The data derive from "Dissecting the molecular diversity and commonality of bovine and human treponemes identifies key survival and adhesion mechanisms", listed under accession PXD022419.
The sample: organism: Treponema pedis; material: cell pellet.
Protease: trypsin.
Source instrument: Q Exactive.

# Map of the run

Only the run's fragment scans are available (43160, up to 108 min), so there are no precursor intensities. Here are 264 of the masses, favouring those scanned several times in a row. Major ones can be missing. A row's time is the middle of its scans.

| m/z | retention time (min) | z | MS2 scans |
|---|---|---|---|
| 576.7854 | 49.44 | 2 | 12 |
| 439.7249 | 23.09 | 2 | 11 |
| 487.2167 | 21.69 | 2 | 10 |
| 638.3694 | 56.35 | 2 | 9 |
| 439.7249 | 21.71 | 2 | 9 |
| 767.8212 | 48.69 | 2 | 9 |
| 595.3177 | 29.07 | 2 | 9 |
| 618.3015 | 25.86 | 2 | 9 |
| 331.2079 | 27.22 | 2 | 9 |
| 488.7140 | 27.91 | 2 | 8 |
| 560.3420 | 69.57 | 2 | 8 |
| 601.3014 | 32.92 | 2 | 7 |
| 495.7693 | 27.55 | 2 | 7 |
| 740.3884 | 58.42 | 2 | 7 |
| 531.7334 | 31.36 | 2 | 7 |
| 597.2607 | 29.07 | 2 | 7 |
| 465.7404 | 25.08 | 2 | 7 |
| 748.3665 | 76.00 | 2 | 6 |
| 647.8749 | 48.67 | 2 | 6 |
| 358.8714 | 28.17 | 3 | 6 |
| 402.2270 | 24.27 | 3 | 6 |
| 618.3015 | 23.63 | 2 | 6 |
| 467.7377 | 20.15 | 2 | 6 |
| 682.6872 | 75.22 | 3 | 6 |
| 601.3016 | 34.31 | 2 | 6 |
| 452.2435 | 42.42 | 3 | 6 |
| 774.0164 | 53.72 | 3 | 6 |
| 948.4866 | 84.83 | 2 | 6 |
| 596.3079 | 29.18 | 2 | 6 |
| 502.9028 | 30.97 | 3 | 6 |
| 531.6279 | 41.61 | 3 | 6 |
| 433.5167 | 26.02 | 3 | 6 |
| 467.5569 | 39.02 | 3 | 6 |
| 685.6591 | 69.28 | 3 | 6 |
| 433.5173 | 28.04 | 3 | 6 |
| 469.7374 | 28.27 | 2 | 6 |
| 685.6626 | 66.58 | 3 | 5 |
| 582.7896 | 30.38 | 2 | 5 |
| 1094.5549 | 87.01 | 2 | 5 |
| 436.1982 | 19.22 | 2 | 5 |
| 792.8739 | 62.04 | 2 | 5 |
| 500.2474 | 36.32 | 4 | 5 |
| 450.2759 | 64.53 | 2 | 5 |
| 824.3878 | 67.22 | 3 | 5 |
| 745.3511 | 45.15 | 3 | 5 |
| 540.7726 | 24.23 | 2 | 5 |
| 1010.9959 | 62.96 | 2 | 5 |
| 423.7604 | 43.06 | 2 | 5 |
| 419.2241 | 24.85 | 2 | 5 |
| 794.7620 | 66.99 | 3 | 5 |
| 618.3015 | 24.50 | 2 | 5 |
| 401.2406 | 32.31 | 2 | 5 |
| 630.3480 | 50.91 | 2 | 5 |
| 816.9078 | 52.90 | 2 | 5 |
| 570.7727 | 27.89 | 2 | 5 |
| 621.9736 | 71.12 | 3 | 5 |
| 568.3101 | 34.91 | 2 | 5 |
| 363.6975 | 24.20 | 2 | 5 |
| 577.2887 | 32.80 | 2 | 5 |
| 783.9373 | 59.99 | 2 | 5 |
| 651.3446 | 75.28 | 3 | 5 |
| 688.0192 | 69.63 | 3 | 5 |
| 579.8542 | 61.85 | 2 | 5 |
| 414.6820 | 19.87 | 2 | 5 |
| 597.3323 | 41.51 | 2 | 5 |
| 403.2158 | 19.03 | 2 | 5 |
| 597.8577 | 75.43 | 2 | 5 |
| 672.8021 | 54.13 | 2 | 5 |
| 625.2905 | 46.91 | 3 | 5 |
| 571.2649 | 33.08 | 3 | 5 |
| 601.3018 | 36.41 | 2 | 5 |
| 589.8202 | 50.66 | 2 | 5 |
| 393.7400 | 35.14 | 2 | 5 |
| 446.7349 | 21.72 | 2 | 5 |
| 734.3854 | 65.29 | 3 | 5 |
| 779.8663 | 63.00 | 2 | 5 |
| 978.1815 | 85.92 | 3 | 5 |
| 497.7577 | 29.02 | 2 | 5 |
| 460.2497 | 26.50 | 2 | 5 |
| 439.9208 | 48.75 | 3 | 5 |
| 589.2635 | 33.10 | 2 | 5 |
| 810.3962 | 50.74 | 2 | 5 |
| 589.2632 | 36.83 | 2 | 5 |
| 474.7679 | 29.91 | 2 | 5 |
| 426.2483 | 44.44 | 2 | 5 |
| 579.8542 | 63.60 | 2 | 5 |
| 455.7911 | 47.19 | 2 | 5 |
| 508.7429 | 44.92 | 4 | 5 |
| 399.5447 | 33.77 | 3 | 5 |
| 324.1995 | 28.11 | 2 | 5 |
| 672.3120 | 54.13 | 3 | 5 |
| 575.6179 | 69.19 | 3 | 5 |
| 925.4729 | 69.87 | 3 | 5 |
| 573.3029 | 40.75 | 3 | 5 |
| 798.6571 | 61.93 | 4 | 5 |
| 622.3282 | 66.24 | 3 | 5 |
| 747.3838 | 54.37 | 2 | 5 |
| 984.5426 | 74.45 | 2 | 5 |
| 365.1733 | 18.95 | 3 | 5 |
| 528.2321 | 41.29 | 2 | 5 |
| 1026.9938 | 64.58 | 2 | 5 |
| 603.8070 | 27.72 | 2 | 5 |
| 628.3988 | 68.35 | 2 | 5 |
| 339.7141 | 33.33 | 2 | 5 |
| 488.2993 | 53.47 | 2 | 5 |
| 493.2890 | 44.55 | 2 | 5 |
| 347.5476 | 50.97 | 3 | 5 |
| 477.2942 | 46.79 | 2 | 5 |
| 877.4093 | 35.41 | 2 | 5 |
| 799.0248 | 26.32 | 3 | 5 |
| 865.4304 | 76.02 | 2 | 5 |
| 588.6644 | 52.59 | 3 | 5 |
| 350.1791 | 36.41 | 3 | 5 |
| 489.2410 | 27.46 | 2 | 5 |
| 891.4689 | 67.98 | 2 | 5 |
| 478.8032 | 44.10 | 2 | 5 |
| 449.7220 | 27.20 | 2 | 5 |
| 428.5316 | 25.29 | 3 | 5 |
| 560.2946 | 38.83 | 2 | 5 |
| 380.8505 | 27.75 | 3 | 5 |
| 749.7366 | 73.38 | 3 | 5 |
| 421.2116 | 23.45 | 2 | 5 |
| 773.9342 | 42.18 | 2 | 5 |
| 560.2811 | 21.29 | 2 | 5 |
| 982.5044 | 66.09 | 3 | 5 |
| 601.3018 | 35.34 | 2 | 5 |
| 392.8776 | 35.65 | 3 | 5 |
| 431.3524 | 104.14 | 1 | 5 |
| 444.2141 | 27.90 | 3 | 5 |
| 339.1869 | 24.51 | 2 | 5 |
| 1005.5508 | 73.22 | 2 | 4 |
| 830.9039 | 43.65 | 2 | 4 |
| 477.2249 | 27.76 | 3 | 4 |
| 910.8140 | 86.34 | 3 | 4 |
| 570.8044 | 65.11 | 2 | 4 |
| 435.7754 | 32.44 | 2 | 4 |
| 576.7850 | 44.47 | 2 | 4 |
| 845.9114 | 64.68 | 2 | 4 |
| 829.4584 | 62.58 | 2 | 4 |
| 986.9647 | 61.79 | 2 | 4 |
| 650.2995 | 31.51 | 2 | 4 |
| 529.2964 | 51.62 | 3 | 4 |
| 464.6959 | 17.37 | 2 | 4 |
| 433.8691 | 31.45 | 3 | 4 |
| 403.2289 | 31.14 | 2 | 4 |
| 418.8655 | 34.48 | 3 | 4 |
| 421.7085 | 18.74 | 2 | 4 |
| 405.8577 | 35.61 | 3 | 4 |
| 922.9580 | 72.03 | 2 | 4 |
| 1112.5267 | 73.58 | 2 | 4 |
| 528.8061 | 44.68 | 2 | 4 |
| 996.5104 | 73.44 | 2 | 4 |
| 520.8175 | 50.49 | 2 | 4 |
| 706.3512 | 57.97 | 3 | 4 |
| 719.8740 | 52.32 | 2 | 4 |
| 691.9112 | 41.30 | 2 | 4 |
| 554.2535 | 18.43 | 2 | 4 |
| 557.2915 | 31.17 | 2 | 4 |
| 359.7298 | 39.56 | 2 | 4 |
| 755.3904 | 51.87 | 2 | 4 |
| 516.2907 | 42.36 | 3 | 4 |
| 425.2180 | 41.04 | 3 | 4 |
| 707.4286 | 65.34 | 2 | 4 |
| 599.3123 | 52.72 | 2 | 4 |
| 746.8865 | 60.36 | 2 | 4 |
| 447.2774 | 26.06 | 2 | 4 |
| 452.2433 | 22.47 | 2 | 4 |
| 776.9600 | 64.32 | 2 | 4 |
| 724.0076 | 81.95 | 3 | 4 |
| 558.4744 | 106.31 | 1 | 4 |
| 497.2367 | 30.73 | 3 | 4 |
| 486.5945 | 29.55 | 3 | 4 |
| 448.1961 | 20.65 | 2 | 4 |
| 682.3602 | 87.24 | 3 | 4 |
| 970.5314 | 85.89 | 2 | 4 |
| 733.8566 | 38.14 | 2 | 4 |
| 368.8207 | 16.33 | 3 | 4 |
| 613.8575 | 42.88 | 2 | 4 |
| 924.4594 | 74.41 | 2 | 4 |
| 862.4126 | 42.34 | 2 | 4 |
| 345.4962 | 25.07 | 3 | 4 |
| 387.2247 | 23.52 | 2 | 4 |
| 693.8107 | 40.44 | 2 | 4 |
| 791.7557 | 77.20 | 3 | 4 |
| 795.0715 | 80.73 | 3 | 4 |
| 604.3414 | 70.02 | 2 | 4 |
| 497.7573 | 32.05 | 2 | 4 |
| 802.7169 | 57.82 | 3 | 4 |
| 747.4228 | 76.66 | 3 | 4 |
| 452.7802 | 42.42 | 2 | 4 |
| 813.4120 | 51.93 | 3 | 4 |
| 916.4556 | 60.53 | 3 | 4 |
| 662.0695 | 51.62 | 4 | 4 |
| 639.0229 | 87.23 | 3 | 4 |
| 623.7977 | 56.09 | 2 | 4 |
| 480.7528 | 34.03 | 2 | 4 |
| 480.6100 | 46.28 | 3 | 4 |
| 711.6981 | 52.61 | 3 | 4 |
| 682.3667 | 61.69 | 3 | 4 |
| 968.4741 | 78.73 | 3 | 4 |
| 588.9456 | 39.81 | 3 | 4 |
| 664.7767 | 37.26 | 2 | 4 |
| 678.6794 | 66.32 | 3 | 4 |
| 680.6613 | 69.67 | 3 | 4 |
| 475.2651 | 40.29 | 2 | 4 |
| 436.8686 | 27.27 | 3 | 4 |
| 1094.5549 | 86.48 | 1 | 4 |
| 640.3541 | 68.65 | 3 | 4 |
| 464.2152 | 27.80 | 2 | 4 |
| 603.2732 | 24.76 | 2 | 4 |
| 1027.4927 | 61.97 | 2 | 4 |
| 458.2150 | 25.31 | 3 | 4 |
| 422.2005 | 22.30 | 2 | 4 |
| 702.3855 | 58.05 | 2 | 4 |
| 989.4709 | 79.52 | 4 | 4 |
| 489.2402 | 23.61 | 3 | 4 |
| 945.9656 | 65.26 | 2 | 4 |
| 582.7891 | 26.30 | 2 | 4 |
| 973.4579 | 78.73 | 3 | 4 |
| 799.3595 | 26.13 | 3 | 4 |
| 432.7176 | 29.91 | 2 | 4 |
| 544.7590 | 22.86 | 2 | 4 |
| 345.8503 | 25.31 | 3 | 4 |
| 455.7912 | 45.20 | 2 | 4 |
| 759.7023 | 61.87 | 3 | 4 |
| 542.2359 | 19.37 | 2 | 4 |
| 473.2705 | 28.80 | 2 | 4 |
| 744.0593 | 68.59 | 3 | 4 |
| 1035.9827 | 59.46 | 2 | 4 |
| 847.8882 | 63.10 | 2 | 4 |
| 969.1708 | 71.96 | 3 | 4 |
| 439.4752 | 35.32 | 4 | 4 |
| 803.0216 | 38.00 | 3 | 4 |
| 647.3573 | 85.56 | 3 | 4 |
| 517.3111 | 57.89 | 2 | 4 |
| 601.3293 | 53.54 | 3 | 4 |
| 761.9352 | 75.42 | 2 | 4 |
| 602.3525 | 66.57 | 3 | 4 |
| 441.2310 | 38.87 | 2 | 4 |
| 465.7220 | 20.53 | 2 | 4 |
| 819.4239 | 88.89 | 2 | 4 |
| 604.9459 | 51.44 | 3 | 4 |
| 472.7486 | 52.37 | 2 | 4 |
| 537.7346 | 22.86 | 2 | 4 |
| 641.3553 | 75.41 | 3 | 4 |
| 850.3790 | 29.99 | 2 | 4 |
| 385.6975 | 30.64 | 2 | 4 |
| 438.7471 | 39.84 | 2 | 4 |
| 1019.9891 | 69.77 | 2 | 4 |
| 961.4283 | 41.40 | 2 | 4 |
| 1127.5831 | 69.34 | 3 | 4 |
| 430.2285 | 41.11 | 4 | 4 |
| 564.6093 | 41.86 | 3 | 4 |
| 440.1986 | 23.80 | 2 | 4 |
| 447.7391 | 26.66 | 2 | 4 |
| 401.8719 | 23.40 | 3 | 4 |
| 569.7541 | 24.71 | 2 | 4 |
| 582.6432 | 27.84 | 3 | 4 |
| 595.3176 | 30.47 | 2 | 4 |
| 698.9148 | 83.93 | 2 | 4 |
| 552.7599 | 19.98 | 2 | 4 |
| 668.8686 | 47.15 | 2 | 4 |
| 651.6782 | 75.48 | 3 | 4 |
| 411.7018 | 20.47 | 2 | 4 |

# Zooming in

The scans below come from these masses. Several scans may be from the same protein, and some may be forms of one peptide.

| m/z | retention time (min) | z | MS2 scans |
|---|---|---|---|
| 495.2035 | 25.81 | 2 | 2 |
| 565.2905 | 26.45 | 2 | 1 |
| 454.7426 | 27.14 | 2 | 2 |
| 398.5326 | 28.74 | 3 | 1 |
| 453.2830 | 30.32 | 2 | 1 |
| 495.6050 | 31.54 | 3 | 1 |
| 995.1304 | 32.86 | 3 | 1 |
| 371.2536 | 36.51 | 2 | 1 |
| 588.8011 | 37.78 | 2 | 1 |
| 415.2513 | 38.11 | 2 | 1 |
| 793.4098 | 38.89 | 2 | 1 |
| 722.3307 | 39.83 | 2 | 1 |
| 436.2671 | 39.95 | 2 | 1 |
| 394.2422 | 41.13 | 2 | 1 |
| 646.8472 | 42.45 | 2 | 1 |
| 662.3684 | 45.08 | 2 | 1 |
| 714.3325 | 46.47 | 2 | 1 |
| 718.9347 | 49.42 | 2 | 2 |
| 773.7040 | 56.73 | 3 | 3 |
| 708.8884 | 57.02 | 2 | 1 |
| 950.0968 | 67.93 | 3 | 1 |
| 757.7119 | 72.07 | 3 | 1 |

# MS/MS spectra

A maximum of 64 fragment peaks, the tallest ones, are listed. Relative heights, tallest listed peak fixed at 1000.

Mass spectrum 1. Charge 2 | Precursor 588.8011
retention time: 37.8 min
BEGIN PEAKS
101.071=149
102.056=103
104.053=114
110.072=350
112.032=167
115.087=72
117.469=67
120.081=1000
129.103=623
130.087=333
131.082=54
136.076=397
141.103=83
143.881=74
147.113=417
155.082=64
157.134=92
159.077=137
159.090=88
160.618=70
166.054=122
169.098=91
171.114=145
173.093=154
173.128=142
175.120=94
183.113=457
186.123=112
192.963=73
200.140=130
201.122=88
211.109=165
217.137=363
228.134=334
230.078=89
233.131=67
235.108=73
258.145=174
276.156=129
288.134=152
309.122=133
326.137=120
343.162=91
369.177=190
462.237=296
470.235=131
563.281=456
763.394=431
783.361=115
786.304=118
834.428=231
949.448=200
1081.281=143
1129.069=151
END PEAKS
Fragment assignments: 147.11: y1, 276.16: y2, 462.24: y3, 563.28: y4, 763.39: y6, 834.43: y7, 949.45: y8, 228.13: b2, 343.16: b3, 129.10: y1-H2O, 130.09: y1-NH3, 258.15: y2-H2O, 211.11: b2-NH3, 326.14: b3-NH3, 200.14: a2, 102.06: Imm-E, 159.09: Imm-W
Assignment: LNDASLTWEK - secure
Source protein: Elongation factor 4 (lepA, S6A4P4, Treponema pedis)

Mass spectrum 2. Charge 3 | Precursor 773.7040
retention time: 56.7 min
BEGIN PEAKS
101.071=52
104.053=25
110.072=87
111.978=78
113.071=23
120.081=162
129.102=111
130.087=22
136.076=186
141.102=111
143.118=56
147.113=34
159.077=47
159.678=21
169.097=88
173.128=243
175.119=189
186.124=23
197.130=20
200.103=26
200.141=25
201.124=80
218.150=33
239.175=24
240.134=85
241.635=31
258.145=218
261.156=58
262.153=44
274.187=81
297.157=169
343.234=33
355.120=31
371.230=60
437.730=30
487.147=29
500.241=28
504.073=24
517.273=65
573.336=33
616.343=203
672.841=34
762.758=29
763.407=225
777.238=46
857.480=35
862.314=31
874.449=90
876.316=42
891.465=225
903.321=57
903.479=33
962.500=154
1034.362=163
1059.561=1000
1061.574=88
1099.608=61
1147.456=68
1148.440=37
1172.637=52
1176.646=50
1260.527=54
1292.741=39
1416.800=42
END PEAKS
Fragment assignments: 175.12: y1, 274.19: y2, 517.27: y4, 616.34: y5, 763.41: y6, 891.47: y7, 962.50: y8, 1059.56: y9, 1172.64: y10, 159.08: b2, 258.15: b3, 903.32: b8, 1034.36: b9, 1147.46: b10, 1260.53: b11, 500.24: y4-NH3, 874.45: y7-NH3, 437.73: y7-NH3^2+, 240.13: b3-H2O, 141.10: int PA-CO, 169.10: int PA, 200.10: int AQ, 297.16: int PAQ, 355.12: int GC[Carbamidomethyl]H, 101.07: Imm-Q, 104.05: Imm-M, 110.07: Imm-H, 120.08: Imm-F
Assignment: GTVC[Carbamidomethyl]MGC[Carbamidomethyl]HMILPAQFVNEVR - secure
Source protein: C4-type zinc ribbon domain-containing protein (TPE_1782, S6A4A2, Treponema pedis)
Looks chimeric with: TVGIIGFGNIGQAVAK (2+, m/z 772.95): 147.11: y1, 201.12: b2, 218.15: y2, 371.23: b4, 573.34: y6, 857.48: y9, 1061.57: y11

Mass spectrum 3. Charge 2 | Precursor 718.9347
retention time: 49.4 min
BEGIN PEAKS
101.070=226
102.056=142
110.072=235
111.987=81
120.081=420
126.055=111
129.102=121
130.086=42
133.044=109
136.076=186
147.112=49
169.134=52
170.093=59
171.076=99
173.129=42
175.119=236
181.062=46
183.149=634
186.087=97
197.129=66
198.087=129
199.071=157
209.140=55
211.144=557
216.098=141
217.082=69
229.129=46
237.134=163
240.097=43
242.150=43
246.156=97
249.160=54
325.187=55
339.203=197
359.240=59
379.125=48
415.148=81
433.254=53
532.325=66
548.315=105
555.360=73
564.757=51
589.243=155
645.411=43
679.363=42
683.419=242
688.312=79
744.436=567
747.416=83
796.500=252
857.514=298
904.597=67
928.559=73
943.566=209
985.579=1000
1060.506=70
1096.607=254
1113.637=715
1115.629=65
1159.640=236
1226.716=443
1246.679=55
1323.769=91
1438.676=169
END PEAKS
Fragment assignments: 175.12: y1, 246.16: y2, 359.24: y3, 744.44: y7, 857.51: y8, 928.56: y9, 985.58: y10, 1113.64: y11, 1226.72: y12, 1323.77: y13, 211.14: b2, 229.13: y2-NH3, 1096.61: y11-NH3, 548.32: y11-H2O^2+, 183.15: a2, 186.09: int QG, 198.09: int SQ-H2O, 216.10: int SQ, 242.15: int IQ, 339.20: int PIQ, 101.07: Imm-Q
Assignment: IPIQGAIGSQIIAR - secure
Source protein: Elongation factor 4 (lepA, S6A4P4, Treponema pedis)

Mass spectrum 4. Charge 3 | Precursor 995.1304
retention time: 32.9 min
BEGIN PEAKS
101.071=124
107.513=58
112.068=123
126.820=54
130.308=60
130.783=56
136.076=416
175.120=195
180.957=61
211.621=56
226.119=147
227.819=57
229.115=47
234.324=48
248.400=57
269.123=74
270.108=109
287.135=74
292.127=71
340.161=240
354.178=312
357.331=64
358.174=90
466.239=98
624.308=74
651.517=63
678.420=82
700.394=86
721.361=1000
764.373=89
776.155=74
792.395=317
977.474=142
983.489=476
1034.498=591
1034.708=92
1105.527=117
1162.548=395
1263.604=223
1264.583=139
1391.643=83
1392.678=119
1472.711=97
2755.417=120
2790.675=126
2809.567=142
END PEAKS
Fragment assignments: 175.12: y1, 466.24: y3, 624.31: y5, 721.36: y6, 792.40: y7, 977.47: y9, 1034.50: y10, 1105.53: y11, 1162.55: y12, 1263.60: y13, 1391.64: y14, 287.14: b3, 358.17: b4, 269.12: b3-H2O, 270.11: b3-NH3, 340.16: b4-H2O, 764.37: b8-H2O, 101.07: a1, 226.12: int PQ, 292.13: int QY, 354.18: int PQQ, 136.08: Imm-Y
Assignment: QGTAPQQAGYGNQQYQTGAGGQAPSAYQR - probable
Source protein: Single-stranded DNA-binding protein (ssb, S6A3X9, Treponema pedis)

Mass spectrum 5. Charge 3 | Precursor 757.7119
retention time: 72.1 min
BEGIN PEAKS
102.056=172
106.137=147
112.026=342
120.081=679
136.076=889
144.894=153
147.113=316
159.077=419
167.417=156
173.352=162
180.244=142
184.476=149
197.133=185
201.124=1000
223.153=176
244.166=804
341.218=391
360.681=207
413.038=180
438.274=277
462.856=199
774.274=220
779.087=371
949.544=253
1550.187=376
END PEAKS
Fragment assignments: 147.11: y1, 244.17: y2, 341.22: y3, 438.27: y4, 159.08: b2, 102.06: Imm-E, 120.08: Imm-F
Assignment: TGENIDALFESIVHC[Carbamidomethyl]FPPPK - probable
Source protein: Elongation factor 4 (lepA, S6A4P4, Treponema pedis)

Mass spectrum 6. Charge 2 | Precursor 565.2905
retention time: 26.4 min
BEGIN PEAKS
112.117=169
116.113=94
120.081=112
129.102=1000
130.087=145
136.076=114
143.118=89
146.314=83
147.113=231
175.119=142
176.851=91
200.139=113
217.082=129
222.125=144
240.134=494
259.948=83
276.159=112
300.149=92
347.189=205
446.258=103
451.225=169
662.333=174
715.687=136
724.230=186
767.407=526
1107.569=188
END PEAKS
Fragment assignments: 147.11: y1, 276.16: y2, 347.19: y3, 446.26: y4, 662.33: y6, 240.13: b2, 129.10: y1-H2O, 130.09: y1-NH3, 222.13: b2-H2O, 451.23: b4-NH3
Assignment: [Gln->pyro-Glu]-QKLDSEVAEK - probable
Source protein: C4-type zinc ribbon domain-containing protein (TPE_1782, S6A4A2, Treponema pedis)

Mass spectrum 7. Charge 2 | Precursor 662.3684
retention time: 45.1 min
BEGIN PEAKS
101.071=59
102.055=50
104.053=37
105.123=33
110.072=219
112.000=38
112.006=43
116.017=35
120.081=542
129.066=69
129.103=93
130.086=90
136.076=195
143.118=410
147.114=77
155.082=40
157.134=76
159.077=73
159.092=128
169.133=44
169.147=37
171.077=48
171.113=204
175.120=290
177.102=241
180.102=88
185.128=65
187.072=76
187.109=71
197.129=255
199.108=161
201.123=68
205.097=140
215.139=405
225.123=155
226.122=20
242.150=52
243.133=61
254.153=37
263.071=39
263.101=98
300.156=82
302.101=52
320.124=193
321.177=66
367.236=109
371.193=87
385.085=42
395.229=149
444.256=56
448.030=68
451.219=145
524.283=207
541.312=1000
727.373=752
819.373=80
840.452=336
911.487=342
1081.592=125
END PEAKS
Fragment assignments: 175.12: y1, 444.26: y4, 541.31: y5, 727.37: y7, 840.45: y8, 911.49: y9, 1081.59: y11, 243.13: b2, 300.16: b3, 524.28: y5-NH3, 225.12: b2-H2O, 395.23: b4-H2O, 102.06: a1, 215.14: a2, 143.12: int IG-CO, 157.13: int LA-CO, 159.08: int GE-CO, 171.11: int IG, 185.13: int LA, 187.07: int GE, 242.15: int GLA, 371.19: int AIGE
Assignment: EIGLAIGEPPATR - secure
Source protein: Flagellum-specific ATP synthase (fliI, S6A1D2, Treponema pedis)

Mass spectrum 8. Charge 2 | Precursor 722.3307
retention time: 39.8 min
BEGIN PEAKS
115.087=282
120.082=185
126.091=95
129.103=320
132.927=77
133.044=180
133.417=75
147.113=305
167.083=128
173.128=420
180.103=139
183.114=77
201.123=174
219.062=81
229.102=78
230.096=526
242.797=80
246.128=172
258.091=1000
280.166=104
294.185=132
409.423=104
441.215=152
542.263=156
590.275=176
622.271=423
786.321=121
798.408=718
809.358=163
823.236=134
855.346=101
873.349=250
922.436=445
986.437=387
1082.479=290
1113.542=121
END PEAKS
Fragment assignments: 147.11: y1, 294.19: y2, 441.22: y3, 542.26: y4, 786.32: y6, 873.35: y7, 986.44: y8, 622.27: y10^2+, 201.12: b2, 129.10: y1-H2O, 855.35: y7-H2O, 1082.48: y9-CH4SO, 183.11: b2-H2O, 280.17: b3-H2O, 173.13: a2, 120.08: Imm-F, 133.04: Imm-C(cam)
Assignment: LSPC[Carbamidomethyl]LSDETM[Oxidation]FK - secure
Source protein: C4-type zinc ribbon domain-containing protein (TPE_1782, S6A4A2, Treponema pedis)

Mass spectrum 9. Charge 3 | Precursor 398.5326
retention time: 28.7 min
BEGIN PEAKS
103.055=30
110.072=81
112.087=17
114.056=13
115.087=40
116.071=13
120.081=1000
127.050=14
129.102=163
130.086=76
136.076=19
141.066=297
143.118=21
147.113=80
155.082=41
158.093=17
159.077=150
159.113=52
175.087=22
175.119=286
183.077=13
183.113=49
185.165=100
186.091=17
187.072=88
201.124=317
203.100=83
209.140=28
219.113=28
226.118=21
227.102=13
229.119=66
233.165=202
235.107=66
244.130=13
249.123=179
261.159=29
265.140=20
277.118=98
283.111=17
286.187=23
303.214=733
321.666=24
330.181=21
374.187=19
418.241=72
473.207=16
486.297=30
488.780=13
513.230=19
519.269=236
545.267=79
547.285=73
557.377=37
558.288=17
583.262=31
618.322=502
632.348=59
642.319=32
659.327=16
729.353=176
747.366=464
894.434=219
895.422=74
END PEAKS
Fragment assignments: 175.12: y1, 303.21: y2, 418.24: y3, 547.29: y4, 618.32: y5, 747.37: y6, 374.19: y6^2+, 894.43: y7, 187.07: b2, 158.09: y1-NH3, 286.19: y2-NH3, 265.14: y4-H2O^2+, 729.35: y6-H2O, 159.08: a2, 201.12: int DL-CO, 229.12: int DL, 233.17: int LF-CO, 244.13: int DK, 249.12: int FE-CO, 261.16: int LF, 277.12: int FE, 112.09: Imm-R-NH3, 120.08: Imm-F
Assignment: ADLFEAEDKR - secure
Source protein: C4-type zinc ribbon domain-containing protein (TPE_1782, S6A4A2, Treponema pedis)

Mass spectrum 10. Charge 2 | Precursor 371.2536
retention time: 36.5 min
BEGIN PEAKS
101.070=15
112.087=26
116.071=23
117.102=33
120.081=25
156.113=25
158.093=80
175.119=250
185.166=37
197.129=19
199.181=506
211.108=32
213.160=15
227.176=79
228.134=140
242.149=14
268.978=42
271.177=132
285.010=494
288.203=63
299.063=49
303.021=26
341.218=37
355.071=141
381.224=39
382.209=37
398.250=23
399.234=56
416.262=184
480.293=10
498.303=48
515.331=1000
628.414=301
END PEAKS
Fragment assignments: 175.12: y1, 416.26: y4, 515.33: y5, 628.41: y6, 227.18: b2, 158.09: y1-NH3, 398.25: y4-H2O, 399.23: y4-NH3, 498.30: y5-NH3, 199.18: a2, 185.17: int LV-CO, 213.16: int LV, 242.15: int ALG, 341.22: int VALG, 112.09: Imm-R-NH3
Assignment: ILVALGR - favoured
Source protein: Uronate isomerase (uxaC, A0A7W8G762, Treponema ruminis), if the peptide is right

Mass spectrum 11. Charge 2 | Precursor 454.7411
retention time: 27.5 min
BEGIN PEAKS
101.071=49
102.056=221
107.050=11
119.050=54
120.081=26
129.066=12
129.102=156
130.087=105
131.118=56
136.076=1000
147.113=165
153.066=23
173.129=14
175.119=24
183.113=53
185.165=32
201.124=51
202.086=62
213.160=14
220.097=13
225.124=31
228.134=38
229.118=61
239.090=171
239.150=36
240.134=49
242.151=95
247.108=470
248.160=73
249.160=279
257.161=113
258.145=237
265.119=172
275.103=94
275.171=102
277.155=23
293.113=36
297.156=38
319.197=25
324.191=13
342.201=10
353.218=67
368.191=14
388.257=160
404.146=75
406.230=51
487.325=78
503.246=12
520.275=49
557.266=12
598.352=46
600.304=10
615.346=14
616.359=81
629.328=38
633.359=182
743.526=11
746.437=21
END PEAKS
Fragment assignments: 147.11: y1, 275.17: y2, 388.26: y3, 487.33: y4, 293.11: b2, 129.10: y1-H2O, 130.09: y1-NH3, 257.16: y2-H2O, 258.15: y2-NH3, 598.35: y5-H2O, 275.10: b2-H2O, 404.15: b3-H2O, 102.06: a1, 265.12: a2, 185.17: int VL-CO, 201.12: int EV-CO, 213.16: int VL, 229.12: int EV, 242.15: int LQ, 324.19: int EVL-H2O, 342.20: int EVL, 101.07: Imm-Q, 136.08: Imm-Y
Assignment: EYEVLQK - secure
Source protein: C4-type zinc ribbon domain-containing protein (TPE_1782, S6A4A2, Treponema pedis)
Looks chimeric with: YILNSATK (2+, m/z 455.26): 248.16: y2, 277.16: b2, 319.20: y3, 406.23: y4, 520.28: y5, 633.36: y6, 746.44: y7

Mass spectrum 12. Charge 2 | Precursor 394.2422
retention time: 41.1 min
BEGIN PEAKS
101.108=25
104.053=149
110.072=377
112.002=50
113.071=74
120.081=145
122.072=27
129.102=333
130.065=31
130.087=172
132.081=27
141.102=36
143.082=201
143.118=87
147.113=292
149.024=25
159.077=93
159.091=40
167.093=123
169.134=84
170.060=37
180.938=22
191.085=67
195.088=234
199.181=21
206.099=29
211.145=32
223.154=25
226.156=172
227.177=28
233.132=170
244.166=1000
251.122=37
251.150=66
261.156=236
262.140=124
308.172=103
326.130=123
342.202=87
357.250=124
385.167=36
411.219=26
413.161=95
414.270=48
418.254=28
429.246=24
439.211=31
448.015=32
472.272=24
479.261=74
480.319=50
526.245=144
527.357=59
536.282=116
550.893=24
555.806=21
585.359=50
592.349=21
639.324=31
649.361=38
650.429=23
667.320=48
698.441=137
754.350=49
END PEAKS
Fragment assignments: no assignments
Assignment: none found

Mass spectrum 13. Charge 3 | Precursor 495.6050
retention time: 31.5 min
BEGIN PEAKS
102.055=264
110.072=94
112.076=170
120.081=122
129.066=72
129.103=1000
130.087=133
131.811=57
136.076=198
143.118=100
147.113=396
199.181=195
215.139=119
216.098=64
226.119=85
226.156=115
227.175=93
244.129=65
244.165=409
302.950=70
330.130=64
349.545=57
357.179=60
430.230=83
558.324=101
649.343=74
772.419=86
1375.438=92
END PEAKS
Fragment assignments: 147.11: y1, 244.17: y2, 430.23: y4, 558.32: y5, 129.10: y1-H2O, 130.09: y1-NH3, 226.16: y2-H2O, 226.12: b2-NH3, 330.13: int EAE, 357.18: int NEL, 102.06: Imm-E
Assignment: KNELEAEIKDAPK - probable
Source protein: C4-type zinc ribbon domain-containing protein (TPE_1782, S6A4A2, Treponema pedis)

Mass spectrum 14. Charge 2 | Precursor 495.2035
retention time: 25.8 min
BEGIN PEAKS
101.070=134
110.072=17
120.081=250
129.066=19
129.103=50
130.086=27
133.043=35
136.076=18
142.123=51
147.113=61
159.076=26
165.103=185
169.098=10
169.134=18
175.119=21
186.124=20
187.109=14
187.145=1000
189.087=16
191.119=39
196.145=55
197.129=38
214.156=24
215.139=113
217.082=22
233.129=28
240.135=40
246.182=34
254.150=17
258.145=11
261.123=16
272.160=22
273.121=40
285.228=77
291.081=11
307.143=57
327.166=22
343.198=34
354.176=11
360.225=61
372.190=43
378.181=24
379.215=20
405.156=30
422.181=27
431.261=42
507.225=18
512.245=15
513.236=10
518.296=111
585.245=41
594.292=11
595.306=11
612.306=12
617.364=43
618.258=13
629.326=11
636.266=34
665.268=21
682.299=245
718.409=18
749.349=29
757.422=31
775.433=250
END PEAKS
Fragment assignments: 175.12: y1, 422.18: y3, 585.25: y4, 682.30: y5, 405.16: b3, 665.27: y5-NH3, 120.08: Imm-F, 133.04: Imm-C(cam), 136.08: Imm-Y
Assignment: FC[Carbamidomethyl]PYC[Carbamidomethyl]SR - probable
Source protein: C4-type zinc ribbon domain-containing protein (TPE_1782, S6A4A2, Treponema pedis)
Looks chimeric with: TLGTVSANVK (2+, m/z 495.29): 147.11: y1, 215.14: b2, 246.18: y2, 272.16: b3, 360.23: y3, 431.26: y4, 518.30: y5, 617.36: y6, 718.41: y7, 775.43: y8

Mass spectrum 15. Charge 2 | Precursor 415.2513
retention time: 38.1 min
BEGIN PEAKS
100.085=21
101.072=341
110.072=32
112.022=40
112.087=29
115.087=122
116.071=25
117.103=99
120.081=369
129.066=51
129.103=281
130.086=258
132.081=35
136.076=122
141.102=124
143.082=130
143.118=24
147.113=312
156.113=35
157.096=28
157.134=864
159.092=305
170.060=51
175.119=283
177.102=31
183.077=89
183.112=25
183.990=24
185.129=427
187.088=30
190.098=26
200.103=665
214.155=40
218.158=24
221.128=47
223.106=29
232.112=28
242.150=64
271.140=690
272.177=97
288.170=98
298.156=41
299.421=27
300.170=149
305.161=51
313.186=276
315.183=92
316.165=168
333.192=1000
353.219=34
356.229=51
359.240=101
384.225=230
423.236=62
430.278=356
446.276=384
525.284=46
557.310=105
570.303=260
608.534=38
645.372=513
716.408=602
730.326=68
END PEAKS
Fragment assignments: 147.11: y1, 333.19: y2, 446.28: y3, 645.37: y5, 716.41: y6, 185.13: b2, 384.23: b4, 129.10: y1-H2O, 130.09: y1-NH3, 315.18: y2-H2O, 316.17: y2-NH3, 557.31: y4-NH3, 157.13: a2, 356.23: a4, 115.09: int AA-CO, 143.08: int AA, 200.10: int AQ, 214.16: int QL-CO, 242.15: int QL, 271.14: int AAQ, 272.18: int LW-CO, 300.17: int LW, 313.19: int AQL, 101.07: Imm-Q, 159.09: Imm-W
Assignment: LAAQLWK - probable
Source protein: TatD family hydrolase (HMPREF9195_02370, A0AA87NK27, Treponema medium)

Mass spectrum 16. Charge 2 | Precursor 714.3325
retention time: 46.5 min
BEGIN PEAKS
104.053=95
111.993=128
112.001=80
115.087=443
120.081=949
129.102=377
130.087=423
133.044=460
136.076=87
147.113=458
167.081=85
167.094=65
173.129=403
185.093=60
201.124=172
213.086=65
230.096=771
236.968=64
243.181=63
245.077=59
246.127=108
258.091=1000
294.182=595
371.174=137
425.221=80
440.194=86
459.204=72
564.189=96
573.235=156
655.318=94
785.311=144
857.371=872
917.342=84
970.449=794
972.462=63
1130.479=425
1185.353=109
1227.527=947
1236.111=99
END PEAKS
Against scan 8, this peptide measures about 16.00 Da lighter. Recurring here: that scan's b2, y1 and y2. Shifted by that mass: that scan's y3 to 425.22, y7 to 857.37, y8 to 970.45.
Fragment assignments: 147.11: y1, 294.18: y2, 425.22: y3, 655.32: y5, 857.37: y7, 970.45: y8, 1130.48: y9, 1227.53: y10, 201.12: b2, 129.10: y1-H2O, 130.09: y1-NH3, 440.19: b4-H2O, 173.13: a2, 167.08: int SP-H2O, 185.09: int SP, 230.10: int PC[Carbamidomethyl]-CO, 245.08: int DE, 258.09: int PC[Carbamidomethyl], 371.17: int PC[Carbamidomethyl]L, 573.24: int PC[Carbamidomethyl]LSD, 104.05: Imm-M, 120.08: Imm-F, 133.04: Imm-C(cam)
Assignment: LSPC[Carbamidomethyl]LSDETMFK - secure
Source protein: C4-type zinc ribbon domain-containing protein (TPE_1782, S6A4A2, Treponema pedis)

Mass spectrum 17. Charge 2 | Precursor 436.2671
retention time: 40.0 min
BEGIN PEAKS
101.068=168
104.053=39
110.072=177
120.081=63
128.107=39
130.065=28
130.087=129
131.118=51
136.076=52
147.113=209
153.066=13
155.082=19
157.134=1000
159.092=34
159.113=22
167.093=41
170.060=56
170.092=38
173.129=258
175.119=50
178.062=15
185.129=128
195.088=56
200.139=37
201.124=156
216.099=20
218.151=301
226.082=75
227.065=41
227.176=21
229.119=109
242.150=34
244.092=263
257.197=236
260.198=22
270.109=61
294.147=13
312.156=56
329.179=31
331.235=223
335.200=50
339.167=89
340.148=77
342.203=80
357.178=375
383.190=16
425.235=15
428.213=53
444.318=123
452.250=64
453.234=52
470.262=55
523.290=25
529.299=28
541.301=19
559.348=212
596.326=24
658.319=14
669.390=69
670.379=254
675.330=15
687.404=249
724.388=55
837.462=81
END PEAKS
Fragment assignments: 147.11: y1, 218.15: y2, 331.24: y3, 444.32: y4, 559.35: y5, 687.40: y6, 185.13: b2, 428.21: b4, 541.30: b5, 130.09: y1-NH3, 200.14: y2-H2O, 201.12: y2-NH3, 669.39: y6-H2O, 670.38: y6-NH3, 335.20: y6-H2O^2+, 523.29: b5-H2O, 157.13: a2, 216.10: int QD-CO, 227.18: int IL, 229.12: int DI, 242.15: int LQ, 244.09: int QD, 342.20: int DIL, 357.18: int LQD, 470.26: int LQDI
Assignment: ALQDILAK - secure
Source protein: C4-type zinc ribbon domain-containing protein (TPE_1782, S6A4A2, Treponema pedis)

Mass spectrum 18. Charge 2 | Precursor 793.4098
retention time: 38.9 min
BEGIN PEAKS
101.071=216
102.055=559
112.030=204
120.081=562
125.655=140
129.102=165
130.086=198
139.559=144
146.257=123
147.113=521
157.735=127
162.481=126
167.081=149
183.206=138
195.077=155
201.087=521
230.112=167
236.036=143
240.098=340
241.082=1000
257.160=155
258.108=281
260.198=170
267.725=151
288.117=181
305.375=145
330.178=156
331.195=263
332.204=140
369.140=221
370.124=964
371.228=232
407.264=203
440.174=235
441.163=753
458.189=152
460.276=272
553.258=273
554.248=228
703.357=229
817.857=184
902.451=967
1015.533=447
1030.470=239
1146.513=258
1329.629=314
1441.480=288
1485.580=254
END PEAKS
Fragment assignments: 147.11: y1, 260.20: y2, 460.28: y4, 703.36: y6, 902.45: y8, 1015.53: y9, 258.11: b2, 458.19: b4, 129.10: y1-H2O, 130.09: y1-NH3, 371.23: y3-H2O, 240.10: b2-H2O, 241.08: b2-NH3, 369.14: b3-H2O, 370.12: b3-NH3, 440.17: b4-H2O, 441.16: b4-NH3, 553.26: b5-H2O, 554.25: b5-NH3, 101.07: a1, 230.11: a2, 201.09: int EA, 102.06: Imm-E
Assignment: QEEALIAQNEAELK - secure
Source protein: C4-type zinc ribbon domain-containing protein (TPE_1782, S6A4A2, Treponema pedis)

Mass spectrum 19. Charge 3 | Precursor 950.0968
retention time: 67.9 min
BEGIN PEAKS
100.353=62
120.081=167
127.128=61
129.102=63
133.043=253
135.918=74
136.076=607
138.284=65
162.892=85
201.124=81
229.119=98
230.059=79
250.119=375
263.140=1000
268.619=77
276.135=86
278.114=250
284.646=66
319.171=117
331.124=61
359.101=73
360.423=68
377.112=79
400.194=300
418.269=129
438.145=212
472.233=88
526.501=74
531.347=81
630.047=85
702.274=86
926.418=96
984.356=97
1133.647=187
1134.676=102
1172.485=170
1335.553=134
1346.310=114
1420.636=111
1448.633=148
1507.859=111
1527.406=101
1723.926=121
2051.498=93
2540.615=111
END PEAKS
Fragment assignments: 263.14: y2, 400.19: b3, 284.65: b5^2+, 1172.49: b10, 1335.55: b11, 1448.63: b12, 276.14: b5-NH3^2+, 702.27: int PPYNDD, 120.08: Imm-F, 136.08: Imm-Y
Assignment: RQDAPPYNDDYIPDPGNSDLDNIPF - probable
Source protein: Single-stranded DNA-binding protein (ssb, S6A3X9, Treponema pedis)

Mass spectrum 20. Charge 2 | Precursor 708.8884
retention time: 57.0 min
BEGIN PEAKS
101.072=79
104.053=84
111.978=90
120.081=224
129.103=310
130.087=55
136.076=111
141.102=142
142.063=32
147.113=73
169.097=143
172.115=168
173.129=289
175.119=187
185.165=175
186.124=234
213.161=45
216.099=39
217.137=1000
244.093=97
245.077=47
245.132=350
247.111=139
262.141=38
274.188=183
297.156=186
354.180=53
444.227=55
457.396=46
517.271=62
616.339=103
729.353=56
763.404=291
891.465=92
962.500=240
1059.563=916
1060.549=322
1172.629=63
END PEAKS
Compared with scan 2, this peptide measures about 902.33 Da lighter. The peaks in common include that scan's y2, y4, y5, y6, y7, y8, y9 and y10. Shifted by that mass: that scan's b10 to 245.13 (b2 here).
Fragment assignments: 175.12: y1, 274.19: y2, 517.27: y4, 616.34: y5, 763.40: y6, 891.47: y7, 962.50: y8, 1059.56: y9, 1172.63: y10, 245.13: b2, 217.14: a2, 141.10: int PA-CO, 169.10: int PA, 216.10: int NE-CO, 244.09: int NE, 297.16: int PAQ, 101.07: Imm-Q, 104.05: Imm-M, 120.08: Imm-F
Assignment: MILPAQFVNEVR - secure
Source protein: C4-type zinc ribbon domain-containing protein (TPE_1782, S6A4A2, Treponema pedis)

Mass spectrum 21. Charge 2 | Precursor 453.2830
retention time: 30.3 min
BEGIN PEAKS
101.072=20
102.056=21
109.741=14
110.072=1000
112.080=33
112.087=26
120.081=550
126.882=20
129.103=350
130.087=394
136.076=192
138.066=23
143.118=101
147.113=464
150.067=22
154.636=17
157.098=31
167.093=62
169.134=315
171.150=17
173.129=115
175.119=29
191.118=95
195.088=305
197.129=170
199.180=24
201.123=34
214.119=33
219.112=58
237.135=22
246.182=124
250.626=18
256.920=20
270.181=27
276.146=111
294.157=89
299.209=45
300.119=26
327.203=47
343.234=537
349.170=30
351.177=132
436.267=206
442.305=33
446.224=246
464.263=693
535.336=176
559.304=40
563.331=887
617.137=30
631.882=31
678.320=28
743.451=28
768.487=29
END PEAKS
Fragment assignments: 147.11: y1, 246.18: y2, 343.23: y3, 442.31: y4, 195.09: b2, 294.16: b3, 351.18: b4, 464.26: b5, 563.33: b6, 129.10: y1-H2O, 130.09: y1-NH3, 276.15: b3-H2O, 167.09: a2, 436.27: a5, 535.34: a6, 157.10: int GV, 169.13: int VP-CO, 197.13: int VP, 214.12: int GVG, 270.18: int VGI, 327.20: int GVGI, 110.07: Imm-H
Assignment: HGVGIVPVK - secure
Source protein: C4-type zinc ribbon domain-containing protein (TPE_1782, S6A4A2, Treponema pedis)

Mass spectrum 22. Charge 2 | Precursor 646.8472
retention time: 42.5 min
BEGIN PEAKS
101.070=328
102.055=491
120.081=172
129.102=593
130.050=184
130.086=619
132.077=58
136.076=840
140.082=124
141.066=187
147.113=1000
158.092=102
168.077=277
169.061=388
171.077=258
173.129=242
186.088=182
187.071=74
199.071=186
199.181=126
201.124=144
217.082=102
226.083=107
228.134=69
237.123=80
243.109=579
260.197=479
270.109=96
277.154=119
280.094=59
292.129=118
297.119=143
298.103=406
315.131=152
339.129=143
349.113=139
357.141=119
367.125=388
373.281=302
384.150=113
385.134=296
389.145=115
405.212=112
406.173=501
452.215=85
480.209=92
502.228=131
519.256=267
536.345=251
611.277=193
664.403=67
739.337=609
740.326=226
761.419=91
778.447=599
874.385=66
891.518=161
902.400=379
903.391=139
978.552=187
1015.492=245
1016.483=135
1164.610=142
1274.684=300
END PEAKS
Fragment assignments: 147.11: y1, 260.20: y2, 373.28: y3, 536.35: y4, 664.40: y5, 778.45: y6, 978.55: y8, 186.09: b2, 315.13: b3, 129.10: y1-H2O, 130.09: y1-NH3, 761.42: y6-NH3, 168.08: b2-H2O, 169.06: b2-NH3, 297.12: b3-H2O, 298.10: b3-NH3, 384.15: b4-H2O, 385.13: b4-NH3, 611.28: b6-H2O, 739.34: b7-H2O, 740.33: b7-NH3, 902.40: b8-H2O, 903.39: b8-NH3, 1015.49: b9-H2O, 101.07: a1, 158.09: a2, 173.13: int SL-CO, 187.07: int GE, 199.07: int ES-H2O, 201.12: int SL, 217.08: int ES, 228.13: int LN, 243.11: int NQ, 277.15: int YL, 292.13: int QY, 405.21: int QYL, 406.17: int NQY, 519.26: int LNQY, 102.06: Imm-E, 136.08: Imm-Y
Assignment: QGESLNQYLIK - secure
Source protein: Single-stranded DNA-binding protein (ssb, S6A3X9, Treponema pedis)

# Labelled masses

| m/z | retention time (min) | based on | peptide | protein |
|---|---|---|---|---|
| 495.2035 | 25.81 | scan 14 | FC[Carbamidomethyl]PYC[Carbamidomethyl]SR | C4-type zinc ribbon domain-containing protein (S6A4A2) |
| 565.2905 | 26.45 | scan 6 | [Gln->pyro-Glu]-QKLDSEVAEK | C4-type zinc ribbon domain-containing protein (S6A4A2) |
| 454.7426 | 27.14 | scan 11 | EYEVLQK | C4-type zinc ribbon domain-containing protein (S6A4A2) |
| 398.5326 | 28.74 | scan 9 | ADLFEAEDKR | C4-type zinc ribbon domain-containing protein (S6A4A2) |
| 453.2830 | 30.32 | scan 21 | HGVGIVPVK | C4-type zinc ribbon domain-containing protein (S6A4A2) |
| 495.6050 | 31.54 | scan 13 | KNELEAEIKDAPK | C4-type zinc ribbon domain-containing protein (S6A4A2) |
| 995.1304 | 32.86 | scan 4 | QGTAPQQAGYGNQQYQTGAGGQAPSAYQR | ssb |
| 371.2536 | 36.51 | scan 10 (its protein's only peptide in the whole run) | ILVALGR (uncertain) | uxaC, if the peptide is right (rests on one peptide) |
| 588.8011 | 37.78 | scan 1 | LNDASLTWEK | lepA |
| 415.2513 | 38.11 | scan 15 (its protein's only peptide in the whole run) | LAAQLWK | TatD family hydrolase (A0AA87NK27) (rests on one peptide) |
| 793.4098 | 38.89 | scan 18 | QEEALIAQNEAELK | C4-type zinc ribbon domain-containing protein (S6A4A2) |
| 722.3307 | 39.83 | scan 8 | LSPC[Carbamidomethyl]LSDETM[Oxidation]FK | C4-type zinc ribbon domain-containing protein (S6A4A2) |
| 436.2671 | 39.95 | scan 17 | ALQDILAK | C4-type zinc ribbon domain-containing protein (S6A4A2) |
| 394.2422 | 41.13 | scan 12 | unknown | - |
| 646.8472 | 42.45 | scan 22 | QGESLNQYLIK | ssb |
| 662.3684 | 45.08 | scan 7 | EIGLAIGEPPATR | fliI |
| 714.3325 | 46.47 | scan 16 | LSPC[Carbamidomethyl]LSDETMFK | C4-type zinc ribbon domain-containing protein (S6A4A2) |
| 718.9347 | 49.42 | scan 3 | IPIQGAIGSQIIAR | lepA |
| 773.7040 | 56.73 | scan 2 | GTVC[Carbamidomethyl]MGC[Carbamidomethyl]HMILPAQFVNEVR | C4-type zinc ribbon domain-containing protein (S6A4A2) |
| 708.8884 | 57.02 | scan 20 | MILPAQFVNEVR | C4-type zinc ribbon domain-containing protein (S6A4A2) |
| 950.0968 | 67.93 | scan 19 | RQDAPPYNDDYIPDPGNSDLDNIPF | ssb |
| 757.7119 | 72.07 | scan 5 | TGENIDALFESIVHC[Carbamidomethyl]FPPPK | lepA |

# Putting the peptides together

- Scans 1, 3 and 5: 3 peptides of Elongation factor 4 (lepA, S6A4P4, Treponema pedis). These scans cover residues 168-187, 322-331 and 530-543 of its 601 residues.
- Scans 2, 6, 8, 9, 11, 13, 14, 16, 17, 18, 20 and 21: 11 peptides of C4-type zinc ribbon domain-containing protein (TPE_1782, S6A4A2, Treponema pedis). These scans cover residues 11-31, 66-75, 90-96, 128-141, 145-154, 168-179, 188-216 and 223-229 of its 274 residues.
- Scans 4, 19 and 22: 3 peptides of Single-stranded DNA-binding protein (ssb, S6A3X9, Treponema pedis). These scans cover residues 60-70 and 121-174 of its 174 residues.